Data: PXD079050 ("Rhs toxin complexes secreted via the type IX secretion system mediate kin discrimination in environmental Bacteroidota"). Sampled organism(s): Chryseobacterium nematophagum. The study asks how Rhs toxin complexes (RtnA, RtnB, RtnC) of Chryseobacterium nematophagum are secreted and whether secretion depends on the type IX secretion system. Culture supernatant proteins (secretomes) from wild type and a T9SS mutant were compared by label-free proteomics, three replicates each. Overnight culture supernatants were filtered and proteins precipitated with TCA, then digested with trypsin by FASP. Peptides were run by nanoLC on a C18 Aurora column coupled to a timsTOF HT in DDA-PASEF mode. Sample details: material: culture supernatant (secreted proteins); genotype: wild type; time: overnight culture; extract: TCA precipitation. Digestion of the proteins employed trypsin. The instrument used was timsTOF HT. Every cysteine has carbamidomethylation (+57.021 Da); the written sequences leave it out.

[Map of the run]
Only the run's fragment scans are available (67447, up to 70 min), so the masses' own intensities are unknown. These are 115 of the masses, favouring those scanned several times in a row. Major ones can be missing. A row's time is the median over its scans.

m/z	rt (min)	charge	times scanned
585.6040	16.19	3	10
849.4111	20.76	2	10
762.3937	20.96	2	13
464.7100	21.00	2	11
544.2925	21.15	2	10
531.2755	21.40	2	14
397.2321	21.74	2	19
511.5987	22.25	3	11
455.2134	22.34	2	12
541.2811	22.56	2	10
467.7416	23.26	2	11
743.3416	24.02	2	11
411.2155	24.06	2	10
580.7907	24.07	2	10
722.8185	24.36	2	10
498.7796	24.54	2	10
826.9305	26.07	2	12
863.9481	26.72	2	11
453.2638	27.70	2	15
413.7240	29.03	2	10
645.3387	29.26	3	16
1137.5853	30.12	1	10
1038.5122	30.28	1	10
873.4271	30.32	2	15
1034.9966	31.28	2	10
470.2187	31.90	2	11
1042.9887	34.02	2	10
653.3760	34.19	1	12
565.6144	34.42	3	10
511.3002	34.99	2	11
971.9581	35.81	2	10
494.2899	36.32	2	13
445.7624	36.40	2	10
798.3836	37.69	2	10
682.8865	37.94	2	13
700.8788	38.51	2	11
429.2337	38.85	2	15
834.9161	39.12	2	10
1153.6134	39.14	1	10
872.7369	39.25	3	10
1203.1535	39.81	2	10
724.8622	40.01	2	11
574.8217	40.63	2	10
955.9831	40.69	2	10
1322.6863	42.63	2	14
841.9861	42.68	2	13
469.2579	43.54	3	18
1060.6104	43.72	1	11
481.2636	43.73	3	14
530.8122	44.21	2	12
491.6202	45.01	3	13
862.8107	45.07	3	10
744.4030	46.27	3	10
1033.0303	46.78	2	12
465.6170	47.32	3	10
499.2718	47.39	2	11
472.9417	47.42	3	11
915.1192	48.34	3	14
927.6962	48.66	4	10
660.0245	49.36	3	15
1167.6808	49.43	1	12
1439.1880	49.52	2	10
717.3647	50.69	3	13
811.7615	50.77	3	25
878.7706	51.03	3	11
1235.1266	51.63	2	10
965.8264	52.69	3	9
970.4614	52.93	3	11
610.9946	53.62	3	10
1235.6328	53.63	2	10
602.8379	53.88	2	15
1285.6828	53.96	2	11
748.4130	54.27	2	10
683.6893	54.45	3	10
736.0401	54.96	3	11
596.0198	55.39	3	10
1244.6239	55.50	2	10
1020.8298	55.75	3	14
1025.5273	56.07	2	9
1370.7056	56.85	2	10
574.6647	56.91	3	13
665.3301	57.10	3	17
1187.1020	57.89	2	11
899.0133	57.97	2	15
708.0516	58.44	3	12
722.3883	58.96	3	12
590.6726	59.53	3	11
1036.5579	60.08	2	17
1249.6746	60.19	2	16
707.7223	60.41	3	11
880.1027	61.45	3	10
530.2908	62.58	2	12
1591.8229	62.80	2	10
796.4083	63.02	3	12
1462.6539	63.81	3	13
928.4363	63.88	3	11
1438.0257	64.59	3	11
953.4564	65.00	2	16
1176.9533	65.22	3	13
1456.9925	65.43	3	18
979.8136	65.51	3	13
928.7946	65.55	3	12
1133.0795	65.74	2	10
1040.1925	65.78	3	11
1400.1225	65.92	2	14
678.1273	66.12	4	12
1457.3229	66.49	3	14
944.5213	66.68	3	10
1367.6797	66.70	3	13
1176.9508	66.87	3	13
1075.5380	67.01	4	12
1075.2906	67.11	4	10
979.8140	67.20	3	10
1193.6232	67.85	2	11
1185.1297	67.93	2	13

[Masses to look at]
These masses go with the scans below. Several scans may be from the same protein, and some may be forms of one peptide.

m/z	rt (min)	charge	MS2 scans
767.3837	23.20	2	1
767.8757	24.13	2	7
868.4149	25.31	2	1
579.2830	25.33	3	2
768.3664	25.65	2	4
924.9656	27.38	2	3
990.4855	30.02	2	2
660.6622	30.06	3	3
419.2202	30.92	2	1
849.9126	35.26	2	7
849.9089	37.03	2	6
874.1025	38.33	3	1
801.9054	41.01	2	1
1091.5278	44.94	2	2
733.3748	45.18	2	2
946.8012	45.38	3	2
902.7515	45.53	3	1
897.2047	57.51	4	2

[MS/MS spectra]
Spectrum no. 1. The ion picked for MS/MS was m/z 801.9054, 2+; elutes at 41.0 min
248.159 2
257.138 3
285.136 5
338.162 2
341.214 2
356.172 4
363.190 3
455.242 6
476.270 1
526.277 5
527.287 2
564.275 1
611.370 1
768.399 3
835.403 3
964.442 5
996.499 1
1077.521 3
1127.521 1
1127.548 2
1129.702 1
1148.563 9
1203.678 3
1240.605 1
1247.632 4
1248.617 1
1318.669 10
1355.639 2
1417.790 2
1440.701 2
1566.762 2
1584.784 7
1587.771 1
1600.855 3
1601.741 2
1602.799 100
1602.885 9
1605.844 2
Candidates, best first:
  HFAVALENNMLDTK | 99%
Protein: T9SS C-terminal target domain-containing protein (D1632_10965, A0A3M7LF37)
Ion assignments: y2 (248.159), a2 (257.138), b2 (285.136), b3-H2O (338.162), b3 (356.172), y3 (363.190), b4 (455.242), y4 (476.270), b5 (526.277), b10++ (564.275), b7 (768.399), y7 (835.403), y8 (964.442), b9 (996.499), y9 (1077.521), b10 (1127.521), y10 (1148.563), b11 (1240.605), y11 (1247.632), y12 (1318.669), b12 (1355.639), p (1602.799)

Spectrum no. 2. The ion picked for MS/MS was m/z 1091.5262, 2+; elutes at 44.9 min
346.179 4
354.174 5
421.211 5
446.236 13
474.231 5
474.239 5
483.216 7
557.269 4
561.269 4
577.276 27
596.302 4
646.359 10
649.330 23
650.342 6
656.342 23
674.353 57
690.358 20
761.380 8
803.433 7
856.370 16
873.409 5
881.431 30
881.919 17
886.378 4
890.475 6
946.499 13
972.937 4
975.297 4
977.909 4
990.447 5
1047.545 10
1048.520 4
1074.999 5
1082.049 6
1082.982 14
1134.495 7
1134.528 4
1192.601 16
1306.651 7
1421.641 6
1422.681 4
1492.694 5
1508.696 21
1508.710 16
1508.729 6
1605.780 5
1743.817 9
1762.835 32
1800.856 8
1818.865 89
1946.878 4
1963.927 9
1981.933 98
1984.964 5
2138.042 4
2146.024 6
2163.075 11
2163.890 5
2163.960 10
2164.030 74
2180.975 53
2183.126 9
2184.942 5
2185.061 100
Candidates, best first:
  SIYGPGVSDNGSGTSIIMEAAR | 99%
Protein: T9SS C-terminal target domain-containing protein (D1632_10965, A0A3M7LF37)
Ion assignments: b3-H2O (346.179), b4 (421.211), y4 (446.236), b6-H2O (557.269), y5 (577.276), a7 (646.359), b7-H2O (656.342), b7 (674.353), y6 (690.358), b8 (761.380), y7 (803.433), y18++ (881.431), y8 (890.475), b10 (990.447), b12 (1134.495), y12 (1192.601), y13 (1306.651), y14 (1421.641), b16 (1492.694), y15 (1508.696), b17 (1605.780), y18-H2O (1743.817), y19-H2O (1800.856), y19 (1818.865), y20-H2O (1963.927), y20 (1981.933)

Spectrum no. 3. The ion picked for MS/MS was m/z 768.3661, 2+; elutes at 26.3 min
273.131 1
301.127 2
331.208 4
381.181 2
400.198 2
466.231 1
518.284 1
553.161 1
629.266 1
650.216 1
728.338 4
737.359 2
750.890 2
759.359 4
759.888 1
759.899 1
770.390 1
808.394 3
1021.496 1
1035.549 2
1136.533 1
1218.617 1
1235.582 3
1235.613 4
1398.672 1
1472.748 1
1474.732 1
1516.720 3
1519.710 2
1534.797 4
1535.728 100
Candidates, best first:
  HYVN[Deamidated]NVAYQN[Deamidated]GVR | 70%
  HYVN[Deamidated]NVAYQ[Deamidated]NGVR | 15%
  HYVNN[Deamidated]VAYQN[Deamidated]GVR | 5%
The fragments leave the site open.
Protein: T9SS C-terminal target domain-containing protein (D1632_10965, A0A3M7LF37)
Ion assignments for the first candidate: a2 (273.131), b2 (301.127), y3 (331.208), b3 (400.198), b5 (629.266), b6 (728.338), y6 (737.359), p-H2O++ (759.359), y7 (808.394), y9 (1021.496), y10 (1136.533), y11 (1235.613), y12 (1398.672), p (1535.728)

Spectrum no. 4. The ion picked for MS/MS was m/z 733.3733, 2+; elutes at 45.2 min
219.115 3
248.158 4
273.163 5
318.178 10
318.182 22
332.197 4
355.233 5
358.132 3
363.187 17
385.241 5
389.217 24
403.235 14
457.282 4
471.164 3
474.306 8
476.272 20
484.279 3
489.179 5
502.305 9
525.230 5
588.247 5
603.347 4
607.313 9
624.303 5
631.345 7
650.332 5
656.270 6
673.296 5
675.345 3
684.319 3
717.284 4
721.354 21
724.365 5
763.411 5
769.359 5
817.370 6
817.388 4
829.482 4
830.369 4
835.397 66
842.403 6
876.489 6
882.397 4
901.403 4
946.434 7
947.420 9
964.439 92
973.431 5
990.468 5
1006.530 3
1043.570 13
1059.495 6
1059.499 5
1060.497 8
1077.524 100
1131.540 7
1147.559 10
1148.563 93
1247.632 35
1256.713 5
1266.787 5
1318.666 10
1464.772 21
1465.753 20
Against scan 1, the neutral mass is about 137.06 Da lighter. Shared peaks include scan 1's y3, y4, y7, y8, y9, y10, y11 and y12. Shifted by that mass: scan 1's b3 to 219.115 (b2 here), b4 to 318.182 (b3 here), b5 to 389.217 (b4 here), b7 to 631.345 (b6 here), b10 to 990.468 (b9 here).
Candidates, best first:
  FAVALENNMLDTK | 99%
Protein: T9SS C-terminal target domain-containing protein (D1632_10965, A0A3M7LF37)
Ion assignments: b2 (219.115), y2 (248.158), b3 (318.182), internal-AVAL (355.233), y3 (363.187), b4 (389.217), a5 (474.306), y4 (476.272), internal-ENNM (489.179), b5 (502.305), a6 (603.347), y5 (607.313), b6 (631.345), y6 (721.354), p-H2O++ (724.365), y7-H2O (817.388), y7 (835.397), b8-NH3 (842.403), y8-H2O (946.434), y8-NH3 (947.420), y8 (964.439), b9 (990.468), y9-NH3 (1060.497), y9 (1077.524), y10-NH3 (1131.540), y10 (1148.563), y11 (1247.632), y12 (1318.666)

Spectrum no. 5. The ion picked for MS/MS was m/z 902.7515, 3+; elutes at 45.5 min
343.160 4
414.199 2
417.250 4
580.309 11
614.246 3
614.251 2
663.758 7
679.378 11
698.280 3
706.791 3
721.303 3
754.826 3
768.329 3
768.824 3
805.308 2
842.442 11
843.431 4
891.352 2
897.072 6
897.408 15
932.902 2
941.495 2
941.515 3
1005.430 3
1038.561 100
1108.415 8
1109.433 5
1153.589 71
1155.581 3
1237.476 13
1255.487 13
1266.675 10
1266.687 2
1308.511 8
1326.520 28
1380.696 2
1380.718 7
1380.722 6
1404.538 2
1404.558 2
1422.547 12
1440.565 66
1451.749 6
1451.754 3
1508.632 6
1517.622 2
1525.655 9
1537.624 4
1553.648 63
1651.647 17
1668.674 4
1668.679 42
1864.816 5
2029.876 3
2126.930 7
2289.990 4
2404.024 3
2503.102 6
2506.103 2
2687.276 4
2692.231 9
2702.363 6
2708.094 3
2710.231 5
Candidates, best first:
  SYNEHSSSDTFANIDPVYVYNVGK | 99%
Protein: T9SS C-terminal target domain-containing protein (D1632_10965, A0A3M7LF37)
Ion assignments: internal-NID (343.160), internal-ANID (414.199), y4 (417.250), y5 (580.309), y6 (679.378), b14-H2O++ (768.329), b7 (805.308), y7 (842.442), p-NH3+++ (897.072), p-NH3+++ iso1 (897.408), b17++ (932.902), y8 (941.515), b18-H2O++ (1005.430), y9 (1038.561), b10 (1108.415), y10 (1153.589), b11-H2O (1237.476), b11 (1255.487), y11 (1266.675), b12-H2O (1308.511), b12 (1326.520), y12 (1380.718), b13-H2O (1422.547), b13 (1440.565), y13 (1451.754), a14 (1525.655), b14 (1553.648), b15-NH3 (1651.647), b15 (1668.679), b17 (1864.816), b19 (2126.930), b20 (2289.990), b21 (2404.024), b22 (2503.102)

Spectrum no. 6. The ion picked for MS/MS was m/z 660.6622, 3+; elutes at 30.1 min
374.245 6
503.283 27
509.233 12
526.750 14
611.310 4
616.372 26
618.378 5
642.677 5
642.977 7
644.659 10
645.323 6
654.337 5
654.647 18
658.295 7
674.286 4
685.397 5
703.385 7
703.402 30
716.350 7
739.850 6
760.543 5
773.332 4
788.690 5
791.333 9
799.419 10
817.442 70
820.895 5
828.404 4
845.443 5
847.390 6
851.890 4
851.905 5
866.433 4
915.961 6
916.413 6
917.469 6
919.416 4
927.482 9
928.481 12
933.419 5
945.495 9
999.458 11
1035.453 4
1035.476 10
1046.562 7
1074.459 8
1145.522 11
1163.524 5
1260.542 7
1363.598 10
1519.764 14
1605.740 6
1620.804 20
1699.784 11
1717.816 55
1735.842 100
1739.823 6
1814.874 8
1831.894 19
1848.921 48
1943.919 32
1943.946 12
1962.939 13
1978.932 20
Candidates, best first:
  MLDTKEESTQNSLENIK | 99%
Protein: T9SS C-terminal target domain-containing protein (D1632_10965, A0A3M7LF37)
Ion assignments: y3 (374.245), y4 (503.283), b9-H2O++ (509.233), y5 (616.372), p-H2O+++ (654.647), b12-NH3++ (674.286), y6-H2O (685.397), y6 (703.402), y7-H2O (799.419), y7 (817.442), b7 (847.390), b15-H2O++ (851.890), y16-H2O++ (915.961), b8-H2O (916.413), y8-H2O (927.482), y8-NH3 (928.481), y8 (945.495), b9 (1035.476), y9 (1046.562), b10-H2O (1145.522), b10 (1163.524), b11-NH3 (1260.542), y13 (1519.764), y14 (1620.804), y15-H2O (1717.816), y15 (1735.842), y16-NH3 (1831.894), y16 (1848.921)

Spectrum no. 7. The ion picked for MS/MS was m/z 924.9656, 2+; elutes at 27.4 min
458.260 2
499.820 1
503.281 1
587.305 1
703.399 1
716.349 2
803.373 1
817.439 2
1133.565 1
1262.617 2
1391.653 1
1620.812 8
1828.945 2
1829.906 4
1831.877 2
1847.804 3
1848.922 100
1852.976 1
Compared with scan 6, the neutral mass is about 131.05 Da lighter. Recurring here: scan 6's y4, y6, y7 and y14. Shifted by that mass: scan 6's b7 to 716.349 (b6 here).
Candidates, best first:
  LDTKEESTQNSLENIK | 99%
Protein: T9SS C-terminal target domain-containing protein (D1632_10965, A0A3M7LF37)
Ion assignments: b4 (458.260), y4 (503.281), b5 (587.305), y6 (703.399), b6 (716.349), b7 (803.373), y7 (817.439), y10 (1133.565), y11 (1262.617), y12 (1391.653), y14 (1620.812), p (1848.922)

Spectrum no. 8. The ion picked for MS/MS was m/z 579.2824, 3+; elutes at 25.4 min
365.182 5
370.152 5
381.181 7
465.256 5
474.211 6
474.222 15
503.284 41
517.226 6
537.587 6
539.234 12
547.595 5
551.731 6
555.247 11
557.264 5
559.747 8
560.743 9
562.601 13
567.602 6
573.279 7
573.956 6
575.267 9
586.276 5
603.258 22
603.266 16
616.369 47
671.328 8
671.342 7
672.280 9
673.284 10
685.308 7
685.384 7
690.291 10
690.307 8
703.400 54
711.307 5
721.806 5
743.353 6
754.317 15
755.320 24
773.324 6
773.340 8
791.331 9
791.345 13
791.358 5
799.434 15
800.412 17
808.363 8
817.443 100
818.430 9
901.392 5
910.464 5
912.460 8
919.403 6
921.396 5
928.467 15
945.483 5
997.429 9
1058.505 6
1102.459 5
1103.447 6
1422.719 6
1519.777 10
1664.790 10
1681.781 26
Relative to scan 7, this peptide measures about 113.09 Da lighter. Shared peaks include scan 7's y4, y6 and y7. Shifted by that mass: scan 7's b5 to 474.222 (b4 here), b6 to 603.258 (b5 here), b7 to 690.291 (b6 here).
Candidates, best first:
  DTKEESTQNSLENIK | 99%
Protein: T9SS C-terminal target domain-containing protein (D1632_10965, A0A3M7LF37)
Ion assignments: b4 (474.222), y4 (503.284), b9++ (517.226), b10++ (560.743), p-H2O+++ (573.279), a5 (575.267), b5 (603.258), y5 (616.369), b6-H2O (672.280), y6-H2O (685.384), b6 (690.291), y6 (703.400), b7 (791.345), y7-H2O (799.434), y7-NH3 (800.412), y7 (817.443), b8-H2O (901.392), b8 (919.403), b10-H2O (1102.459), b10-NH3 (1103.447), y13 (1519.777)

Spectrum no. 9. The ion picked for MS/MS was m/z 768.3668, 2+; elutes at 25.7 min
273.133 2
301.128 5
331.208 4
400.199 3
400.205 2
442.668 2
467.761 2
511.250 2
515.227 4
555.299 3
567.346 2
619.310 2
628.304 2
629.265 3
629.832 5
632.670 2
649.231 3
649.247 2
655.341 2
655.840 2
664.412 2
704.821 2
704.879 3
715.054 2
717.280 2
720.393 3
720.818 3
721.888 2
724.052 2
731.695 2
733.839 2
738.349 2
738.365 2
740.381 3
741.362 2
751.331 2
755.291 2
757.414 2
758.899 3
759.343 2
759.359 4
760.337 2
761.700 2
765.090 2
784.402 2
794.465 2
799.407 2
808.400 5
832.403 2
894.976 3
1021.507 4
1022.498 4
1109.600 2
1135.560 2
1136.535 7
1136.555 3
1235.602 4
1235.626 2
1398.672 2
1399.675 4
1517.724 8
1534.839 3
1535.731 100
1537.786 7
Candidates, best first:
  HYVN[Deamidated]NVAYQN[Deamidated]GVR | 85%
  HYVN[Deamidated]NVAYQ[Deamidated]NGVR | 15%
The fragments leave the site open.
Protein: T9SS C-terminal target domain-containing protein (D1632_10965, A0A3M7LF37)
Ion assignments for the first candidate: a2 (273.133), b2 (301.128), y3 (331.208), b3 (400.199), y9++ (511.250), b4 (515.227), b5 (629.265), p-H2O++ (759.359), y7 (808.400), y9 (1021.507), y10 (1136.535), y11 (1235.602), y12 (1398.672), p (1535.731)

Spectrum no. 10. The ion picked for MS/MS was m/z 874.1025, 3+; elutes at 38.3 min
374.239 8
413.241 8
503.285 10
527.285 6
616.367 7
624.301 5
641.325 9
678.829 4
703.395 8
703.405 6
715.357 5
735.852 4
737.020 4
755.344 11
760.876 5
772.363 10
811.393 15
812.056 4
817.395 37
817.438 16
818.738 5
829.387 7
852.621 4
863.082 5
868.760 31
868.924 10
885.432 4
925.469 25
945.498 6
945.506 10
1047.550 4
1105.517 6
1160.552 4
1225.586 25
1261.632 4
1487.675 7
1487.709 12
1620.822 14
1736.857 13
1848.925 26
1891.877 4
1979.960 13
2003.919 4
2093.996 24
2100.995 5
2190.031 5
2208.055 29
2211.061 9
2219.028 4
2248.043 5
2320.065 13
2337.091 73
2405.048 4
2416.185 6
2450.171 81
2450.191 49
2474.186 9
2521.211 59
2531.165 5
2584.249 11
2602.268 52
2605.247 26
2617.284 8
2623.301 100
Against scan 6, this peptide measures about 640.32 Da heavier. Shared peaks include that scan's y3, y4, y5, y6, y7, y8, y14 and y16. Moved by the same mass: that scan's b7 to 1487.709 (b13 here).
Candidates, best first:
  VALENNMLDTKEESTQNSLENIK | 99%
Protein: T9SS C-terminal target domain-containing protein (D1632_10965, A0A3M7LF37)
Ion assignments: y3 (374.239), b4 (413.241), y4 (503.285), b5 (527.285), y5 (616.367), b6-NH3 (624.301), b6 (641.325), y6 (703.395), b13-NH3++ (735.852), b7-NH3 (755.344), b7 (772.363), y21+++ (817.395), y7 (817.438), b15-H2O++ (829.387), y8 (945.498), y20-NH3++ (1160.552), y21++ (1225.586), b13 (1487.709), y14 (1620.822), y16 (1848.925), y17 (1979.960), y18 (2093.996), b19-NH3 (2100.995), y19-H2O (2190.031), y19 (2208.055), y20-NH3 (2320.065), y20 (2337.091), y21 (2450.171), b22 (2474.186), y22 (2521.211)

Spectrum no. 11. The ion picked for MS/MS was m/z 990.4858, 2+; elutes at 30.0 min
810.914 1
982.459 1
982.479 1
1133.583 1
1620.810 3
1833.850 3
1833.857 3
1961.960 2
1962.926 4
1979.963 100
Candidates, best first:
  MLDTKEESTQNSLENIK | 60%
Protein: T9SS C-terminal target domain-containing protein (D1632_10965, A0A3M7LF37), if the peptide is right
Ion assignments: y14++ (810.914), y10 (1133.583), y14 (1620.810), b16 (1833.857), p (1979.963)

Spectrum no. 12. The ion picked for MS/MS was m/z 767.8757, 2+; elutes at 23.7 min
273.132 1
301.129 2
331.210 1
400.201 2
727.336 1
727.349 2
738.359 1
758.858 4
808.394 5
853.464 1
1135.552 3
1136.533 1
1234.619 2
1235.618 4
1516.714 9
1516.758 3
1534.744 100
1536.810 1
Relative to scan 9, this peptide measures about 0.98 Da lighter. The peaks in common include scan 9's b2, b3, y3 and y7. Moved by the same mass: scan 9's y10 to 1135.552, y11 to 1234.619.
Candidates, best first:
  HYVNNVAYQN[Deamidated]GVR | 70%
  HYVNNVAYQ[Deamidated]NGVR | 15%
The fragments leave the site open.
Protein: T9SS C-terminal target domain-containing protein (D1632_10965, A0A3M7LF37)
Ion assignments for the first candidate: a2 (273.132), b2 (301.129), y3 (331.210), b3 (400.201), b6 (727.349), p-H2O++ (758.858), y7 (808.394), y10 (1135.552), y11 (1234.619), p (1534.744)

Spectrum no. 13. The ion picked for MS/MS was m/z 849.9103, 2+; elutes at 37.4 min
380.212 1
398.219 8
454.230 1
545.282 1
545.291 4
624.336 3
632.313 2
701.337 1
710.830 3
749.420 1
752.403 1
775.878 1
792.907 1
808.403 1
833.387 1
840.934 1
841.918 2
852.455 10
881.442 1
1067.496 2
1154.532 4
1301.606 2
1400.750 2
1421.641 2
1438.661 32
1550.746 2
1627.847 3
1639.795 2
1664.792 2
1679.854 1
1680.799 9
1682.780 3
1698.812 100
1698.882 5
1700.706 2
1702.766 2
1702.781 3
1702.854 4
Candidates, best first:
  FIHFSGEEQGLYGSK | 99%
Protein: T9SS C-terminal target domain-containing protein (D1632_10965, A0A3M7LF37)
Ion assignments: b3-H2O (380.212), b3 (398.219), y4 (454.230), b4 (545.291), y6 (624.336), b5 (632.313), y13-H2O++ (710.830), y7 (752.403), y8 (881.442), y10 (1067.496), y11 (1154.532), y12 (1301.606), y13-NH3 (1421.641), y13 (1438.661), p (1698.812)

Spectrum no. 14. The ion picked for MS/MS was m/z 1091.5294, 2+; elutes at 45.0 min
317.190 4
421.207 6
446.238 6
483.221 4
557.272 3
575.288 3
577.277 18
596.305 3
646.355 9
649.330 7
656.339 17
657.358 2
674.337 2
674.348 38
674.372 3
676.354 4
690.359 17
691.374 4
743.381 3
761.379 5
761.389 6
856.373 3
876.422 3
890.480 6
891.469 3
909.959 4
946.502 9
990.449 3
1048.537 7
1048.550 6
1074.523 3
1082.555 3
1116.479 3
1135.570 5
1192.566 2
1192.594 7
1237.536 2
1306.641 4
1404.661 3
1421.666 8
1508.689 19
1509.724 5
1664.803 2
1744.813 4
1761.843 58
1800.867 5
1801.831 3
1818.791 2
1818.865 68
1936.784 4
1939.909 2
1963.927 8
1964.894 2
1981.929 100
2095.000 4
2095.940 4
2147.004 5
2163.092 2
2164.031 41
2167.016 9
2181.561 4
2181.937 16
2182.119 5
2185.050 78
The same precursor as scan 2 and at about the same time. The peaks in common include that scan's y6, y8, y12, y13, y14, y15, y19 and y20.
Candidates, best first:
  SIYGPGVSDNGSGTSIIMEAAR | 99%
Protein: T9SS C-terminal target domain-containing protein (D1632_10965, A0A3M7LF37)
Ion assignments: y3 (317.190), b4 (421.207), y4 (446.238), b6-H2O (557.272), b6 (575.288), y5 (577.277), a7 (646.355), b7-H2O (656.339), b7 (674.348), y6 (690.359), b8-H2O (743.381), b8 (761.379), b9 (876.422), y8 (890.480), b10 (990.449), y10 (1048.550), b12-H2O (1116.479), y11 (1135.570), y12 (1192.594), y13 (1306.641), y14-NH3 (1404.661), y14 (1421.666), y15 (1508.689), y17 (1664.803), y18-NH3 (1744.813), y18 (1761.843), y19-H2O (1800.867), y19-NH3 (1801.831), y19 (1818.865), y20-H2O (1963.927), y20-NH3 (1964.894), y20 (1981.929), y21 (2095.000)

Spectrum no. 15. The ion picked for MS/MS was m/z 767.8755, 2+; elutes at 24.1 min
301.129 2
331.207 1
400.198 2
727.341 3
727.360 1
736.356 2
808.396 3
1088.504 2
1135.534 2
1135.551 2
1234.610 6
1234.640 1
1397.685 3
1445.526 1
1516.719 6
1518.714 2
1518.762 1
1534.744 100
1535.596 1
Against scan 9, this peptide measures about 0.98 Da lighter. The peaks in common include scan 9's b2, b3, y3 and y7. Shifted by that mass: that scan's y10 to 1135.551, y11 to 1234.610, y12 to 1397.685.
Candidates, best first:
  HYVNNVAYQN[Deamidated]GVR | 70%
  HYVNNVAYQ[Deamidated]NGVR | 15%
The fragments leave the site open.
Protein: T9SS C-terminal target domain-containing protein (D1632_10965, A0A3M7LF37)
Ion assignments for the first candidate: b2 (301.129), y3 (331.207), b3 (400.198), b6 (727.360), y7 (808.396), y10 (1135.551), y11 (1234.610), y12 (1397.685), p (1534.744)

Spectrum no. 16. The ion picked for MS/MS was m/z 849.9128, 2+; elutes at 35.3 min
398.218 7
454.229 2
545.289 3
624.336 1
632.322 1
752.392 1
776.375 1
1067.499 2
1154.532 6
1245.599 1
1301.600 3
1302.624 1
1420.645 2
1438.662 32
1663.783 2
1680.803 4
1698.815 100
Same precursor as scan 13, but 2 min earlier. The peaks in common include that scan's b5, y4, y6, y7, y10, y11, y12 and y13.
Candidates, best first:
  FIHFSGEEQGLYGSK | 99%
Protein: T9SS C-terminal target domain-containing protein (D1632_10965, A0A3M7LF37)
Ion assignments: b3 (398.218), y4 (454.229), b4 (545.289), y6 (624.336), b5 (632.322), y7 (752.392), y14++ (776.375), y10 (1067.499), y11 (1154.532), b11 (1245.599), y12 (1301.600), y13-H2O (1420.645), y13 (1438.662), p (1698.815)

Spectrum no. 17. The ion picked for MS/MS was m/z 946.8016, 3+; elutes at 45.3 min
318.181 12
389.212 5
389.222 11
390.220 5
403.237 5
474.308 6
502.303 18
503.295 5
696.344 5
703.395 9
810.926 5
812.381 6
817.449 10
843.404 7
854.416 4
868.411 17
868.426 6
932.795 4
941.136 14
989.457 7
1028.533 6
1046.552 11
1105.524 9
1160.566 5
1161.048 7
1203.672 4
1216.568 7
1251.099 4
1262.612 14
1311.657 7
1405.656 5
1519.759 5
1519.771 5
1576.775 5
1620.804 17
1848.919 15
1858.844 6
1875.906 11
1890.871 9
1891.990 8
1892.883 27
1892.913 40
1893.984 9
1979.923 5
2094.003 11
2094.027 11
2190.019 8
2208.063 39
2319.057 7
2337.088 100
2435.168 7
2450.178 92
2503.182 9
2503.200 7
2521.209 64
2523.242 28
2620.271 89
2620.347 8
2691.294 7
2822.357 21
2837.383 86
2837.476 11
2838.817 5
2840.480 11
Compared with scan 10, the neutral mass is about 218.10 Da heavier. Recurring here: that scan's y14, y16, y17, y18, y19, y20, y21 and y22.
Candidates, best first:
  FAVALENNMLDTKEESTQNSLENIK | 99%
Protein: T9SS C-terminal target domain-containing protein (D1632_10965, A0A3M7LF37)
Ion assignments: b3 (318.181), b4 (389.222), a5 (474.308), b5 (502.303), y12++ (696.344), y6 (703.395), y7 (817.449), y15++ (868.426), p-NH3+++ (941.136), y9-H2O (1028.533), y9 (1046.552), y21-H2O++ (1216.568), y11 (1262.612), y13 (1519.759), b14 (1576.775), y14 (1620.804), y16 (1848.919), b17-H2O (1875.906), y17 (1979.923), y18 (2094.003), y19-H2O (2190.019), y19 (2208.063), b21-NH3 (2319.057), y20 (2337.088), y21 (2450.178), y22-H2O (2503.200), y22 (2521.209), y23 (2620.271), y24 (2691.294)

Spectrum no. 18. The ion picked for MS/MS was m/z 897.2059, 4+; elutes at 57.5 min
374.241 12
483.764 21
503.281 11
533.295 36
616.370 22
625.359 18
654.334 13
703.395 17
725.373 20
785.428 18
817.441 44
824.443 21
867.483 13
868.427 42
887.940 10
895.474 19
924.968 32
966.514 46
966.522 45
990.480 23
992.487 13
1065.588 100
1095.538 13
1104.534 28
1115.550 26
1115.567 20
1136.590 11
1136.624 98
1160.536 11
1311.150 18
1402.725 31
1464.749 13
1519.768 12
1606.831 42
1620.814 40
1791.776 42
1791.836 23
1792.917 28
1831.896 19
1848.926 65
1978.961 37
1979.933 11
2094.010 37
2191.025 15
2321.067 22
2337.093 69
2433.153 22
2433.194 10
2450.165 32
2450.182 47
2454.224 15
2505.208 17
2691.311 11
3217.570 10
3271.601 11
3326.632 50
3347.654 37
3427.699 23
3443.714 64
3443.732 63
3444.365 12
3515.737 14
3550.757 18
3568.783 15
Against scan 17, the neutral mass is about 747.41 Da heavier. Shared peaks include that scan's y14, y15++, y16, y17, y18, y20, y21 and y24. Moved by the same mass: scan 17's b3 to 1065.588 (b11 here), b4 to 1136.624 (b12 here).
Candidates, best first:
  AAVGALQHFAVALENNMLDTKEESTQNSLENIK | 99%
Protein: T9SS C-terminal target domain-containing protein (D1632_10965, A0A3M7LF37)
Ion assignments: y3 (374.241), b10++ (483.764), y4 (503.281), b11++ (533.295), y5 (616.370), b13++ (625.359), y6 (703.395), y7 (817.441), a9 (867.483), y15++ (868.427), b9 (895.474), y16++ (924.968), b10 (966.514), y17++ (990.480), y26+++ (992.487), b11 (1065.588), y19-H2O++ (1095.538), y19++ (1104.534), y30+++ (1115.550), y10-H2O (1115.567), b12 (1136.624), y20-NH3++ (1160.536), y13 (1519.768), b16 (1606.831), y14 (1620.814), y16-NH3 (1831.896), y16 (1848.926), y17 (1979.933), y18 (2094.010), y19-NH3 (2191.025), y20 (2337.093), y21-NH3 (2433.153), y21 (2450.165), y24 (2691.311), b31 (3326.632), y31 (3443.714)

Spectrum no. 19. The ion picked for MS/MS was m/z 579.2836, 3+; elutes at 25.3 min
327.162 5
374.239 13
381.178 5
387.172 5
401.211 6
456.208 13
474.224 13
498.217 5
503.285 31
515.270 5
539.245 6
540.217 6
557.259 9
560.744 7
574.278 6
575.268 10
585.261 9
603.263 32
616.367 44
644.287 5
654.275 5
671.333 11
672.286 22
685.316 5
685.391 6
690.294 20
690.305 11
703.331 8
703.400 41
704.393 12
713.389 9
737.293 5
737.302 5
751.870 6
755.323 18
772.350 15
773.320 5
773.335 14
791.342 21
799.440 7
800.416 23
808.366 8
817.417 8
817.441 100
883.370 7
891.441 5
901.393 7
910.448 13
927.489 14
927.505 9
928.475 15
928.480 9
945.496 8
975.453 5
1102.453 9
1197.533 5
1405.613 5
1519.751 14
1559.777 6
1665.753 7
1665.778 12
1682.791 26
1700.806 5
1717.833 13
The same precursor as scan 8 and at about the same time. Recurring here: scan 8's b6, b7, b10++, y4, y5, y6, y7 and y13.
Candidates, best first:
  DTKEESTQNSLENIK | 99%
Protein: T9SS C-terminal target domain-containing protein (D1632_10965, A0A3M7LF37)
Ion assignments: b3-H2O (327.162), y3 (374.239), b7-H2O++ (387.172), b4-H2O (456.208), b4 (474.224), y4 (503.285), y9-NH3++ (515.270), b10++ (560.744), a5 (575.268), b5 (603.263), y5 (616.367), b6-H2O (672.286), y6-H2O (685.391), b6 (690.294), y6 (703.400), y13-NH3++ (751.870), b7-H2O (773.335), b7 (791.342), y7-NH3 (800.416), y7 (817.441), b8-H2O (901.393), y8-H2O (927.489), y8-NH3 (928.475), y8 (945.496), y13 (1519.751)

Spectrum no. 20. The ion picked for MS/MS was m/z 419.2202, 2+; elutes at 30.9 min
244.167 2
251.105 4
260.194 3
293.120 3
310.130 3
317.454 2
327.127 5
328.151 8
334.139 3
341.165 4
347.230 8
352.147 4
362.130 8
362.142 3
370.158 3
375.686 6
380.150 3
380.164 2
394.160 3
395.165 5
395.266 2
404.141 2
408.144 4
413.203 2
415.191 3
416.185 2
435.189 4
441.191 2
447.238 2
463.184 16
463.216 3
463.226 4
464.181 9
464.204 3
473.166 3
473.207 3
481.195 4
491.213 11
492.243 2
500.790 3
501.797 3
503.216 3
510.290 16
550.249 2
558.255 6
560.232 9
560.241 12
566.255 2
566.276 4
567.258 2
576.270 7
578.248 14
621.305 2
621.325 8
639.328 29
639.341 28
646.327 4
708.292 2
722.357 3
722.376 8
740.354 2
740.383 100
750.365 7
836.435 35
Candidates, best first:
  PTEYSIK | 98%
Protein: T9SS C-terminal target domain-containing protein (D1632_10965, A0A3M7LF37)
Ion assignments: internal-YS (251.105), y2 (260.194), b3 (328.151), y3 (347.230), internal-TEY (394.160), a4 (463.216), b4-H2O (473.207), internal-TEYS (481.195), b4 (491.213), y4 (510.290), a5 (550.249), b5-H2O (560.232), b5 (578.248), y5-H2O (621.325), y5 (639.341), y6-H2O (722.376), y6 (740.383)

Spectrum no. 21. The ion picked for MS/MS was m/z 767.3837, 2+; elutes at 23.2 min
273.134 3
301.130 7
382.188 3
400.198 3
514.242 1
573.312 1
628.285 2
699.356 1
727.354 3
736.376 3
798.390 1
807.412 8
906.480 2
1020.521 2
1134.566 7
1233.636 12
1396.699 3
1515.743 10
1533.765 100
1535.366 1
Compared with scan 9, the neutral mass is about 1.97 Da lighter. Shared peaks include that scan's b2 and b3. Moved by the same mass: that scan's y10 to 1134.566, y11 to 1233.636, y12 to 1396.699.
Candidates, best first:
  HYVNNVAYQNGVR | 99%
Protein: T9SS C-terminal target domain-containing protein (D1632_10965, A0A3M7LF37)
Ion assignments: a2 (273.134), b2 (301.130), b3-H2O (382.188), b3 (400.198), b4 (514.242), y5 (573.312), b5 (628.285), a6 (699.356), b6 (727.354), y6 (736.376), b7 (798.390), y7 (807.412), y8 (906.480), y9 (1020.521), y10 (1134.566), y11 (1233.636), y12 (1396.699), p (1533.765)

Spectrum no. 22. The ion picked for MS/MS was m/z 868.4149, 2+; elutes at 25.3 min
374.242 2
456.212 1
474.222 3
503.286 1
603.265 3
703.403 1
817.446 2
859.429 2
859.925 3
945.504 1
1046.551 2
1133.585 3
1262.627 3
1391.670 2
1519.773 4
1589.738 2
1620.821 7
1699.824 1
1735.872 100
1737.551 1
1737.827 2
The same neutral mass as scan 8, at another charge and at about the same time. Shared peaks include that scan's b4, b5, y4, y6, y7 and y13.
Candidates, best first:
  DTKEESTQNSLENIK | 99%
Protein: T9SS C-terminal target domain-containing protein (D1632_10965, A0A3M7LF37)
Ion assignments: y3 (374.242), b4-H2O (456.212), b4 (474.222), y4 (503.286), b5 (603.265), y6 (703.403), y7 (817.446), y8 (945.504), y9 (1046.551), y10 (1133.585), y11 (1262.627), y12 (1391.670), y13 (1519.773), b14 (1589.738), y14 (1620.821)

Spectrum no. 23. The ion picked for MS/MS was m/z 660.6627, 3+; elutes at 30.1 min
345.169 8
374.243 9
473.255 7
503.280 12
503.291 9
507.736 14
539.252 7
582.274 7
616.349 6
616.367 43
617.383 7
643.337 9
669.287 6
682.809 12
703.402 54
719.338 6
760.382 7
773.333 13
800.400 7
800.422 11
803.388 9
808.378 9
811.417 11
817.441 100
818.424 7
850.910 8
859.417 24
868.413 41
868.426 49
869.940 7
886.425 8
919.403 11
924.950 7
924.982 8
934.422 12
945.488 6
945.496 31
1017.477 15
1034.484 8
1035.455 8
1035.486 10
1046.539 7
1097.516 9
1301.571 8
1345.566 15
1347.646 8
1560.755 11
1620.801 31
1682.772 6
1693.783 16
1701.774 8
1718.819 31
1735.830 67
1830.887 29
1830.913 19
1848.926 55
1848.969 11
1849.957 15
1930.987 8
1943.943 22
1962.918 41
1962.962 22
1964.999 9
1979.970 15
Same precursor as scan 6 and at about the same time. Recurring here: that scan's y5, y6, y7, y8, y9, y14, y15 and y16.
Candidates, best first:
  MLDTKEESTQNSLENIK | 99%
Protein: T9SS C-terminal target domain-containing protein (D1632_10965, A0A3M7LF37)
Ion assignments: y3 (374.243), y8++ (473.255), y4 (503.280), b10++ (582.274), y5 (616.367), b12++ (682.809), y6 (703.402), y13++ (760.382), y7-NH3 (800.422), y7 (817.441), y15-H2O++ (859.417), y15++ (868.426), y16++ (924.950), b8 (934.422), y8 (945.496), b9 (1035.455), y9 (1046.539), y14 (1620.801), y15-NH3 (1718.819), y15 (1735.830), y16-H2O (1830.913), y16 (1848.926), p (1979.970)

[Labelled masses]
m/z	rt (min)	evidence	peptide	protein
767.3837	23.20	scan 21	HYVNNVAYQNGVR	T9SS C-terminal target domain-containing protein (A0A3M7LF37)
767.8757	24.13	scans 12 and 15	HYVNNVAYQN[Deamidated]GVR (site uncertain)	T9SS C-terminal target domain-containing protein (A0A3M7LF37)
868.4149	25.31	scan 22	DTKEESTQNSLENIK	T9SS C-terminal target domain-containing protein (A0A3M7LF37)
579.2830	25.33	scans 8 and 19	DTKEESTQNSLENIK	T9SS C-terminal target domain-containing protein (A0A3M7LF37)
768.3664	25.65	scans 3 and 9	HYVN[Deamidated]NVAYQN[Deamidated]GVR (site uncertain)	T9SS C-terminal target domain-containing protein (A0A3M7LF37)
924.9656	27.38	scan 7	LDTKEESTQNSLENIK	T9SS C-terminal target domain-containing protein (A0A3M7LF37)
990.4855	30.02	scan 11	MLDTKEESTQNSLENIK (uncertain)	T9SS C-terminal target domain-containing protein (A0A3M7LF37), if the peptide is right
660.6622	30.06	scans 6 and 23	MLDTKEESTQNSLENIK	T9SS C-terminal target domain-containing protein (A0A3M7LF37)
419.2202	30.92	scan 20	PTEYSIK	T9SS C-terminal target domain-containing protein (A0A3M7LF37)
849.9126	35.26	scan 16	FIHFSGEEQGLYGSK	T9SS C-terminal target domain-containing protein (A0A3M7LF37)
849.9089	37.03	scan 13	FIHFSGEEQGLYGSK	T9SS C-terminal target domain-containing protein (A0A3M7LF37)
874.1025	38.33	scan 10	VALENNMLDTKEESTQNSLENIK	T9SS C-terminal target domain-containing protein (A0A3M7LF37)
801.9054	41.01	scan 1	HFAVALENNMLDTK	T9SS C-terminal target domain-containing protein (A0A3M7LF37)
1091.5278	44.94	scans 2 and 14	SIYGPGVSDNGSGTSIIMEAAR	T9SS C-terminal target domain-containing protein (A0A3M7LF37)
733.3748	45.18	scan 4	FAVALENNMLDTK	T9SS C-terminal target domain-containing protein (A0A3M7LF37)
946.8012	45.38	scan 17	FAVALENNMLDTKEESTQNSLENIK	T9SS C-terminal target domain-containing protein (A0A3M7LF37)
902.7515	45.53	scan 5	SYNEHSSSDTFANIDPVYVYNVGK	T9SS C-terminal target domain-containing protein (A0A3M7LF37)
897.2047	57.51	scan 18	AAVGALQHFAVALENNMLDTKEESTQNSLENIK	T9SS C-terminal target domain-containing protein (A0A3M7LF37)

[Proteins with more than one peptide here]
- Scans 1, 2, 3, 4, 5, 6, 7, 8, 9, 10, 12, 13, 14, 15, 16, 17, 18, 19, 20, 21, 22 and 23: 13 peptides of T9SS C-terminal target domain-containing protein (D1632_10965, A0A3M7LF37). These scans cover residues 117-138, 144-178 and 266-322 of its 393 residues. Scan 11 may belong here too.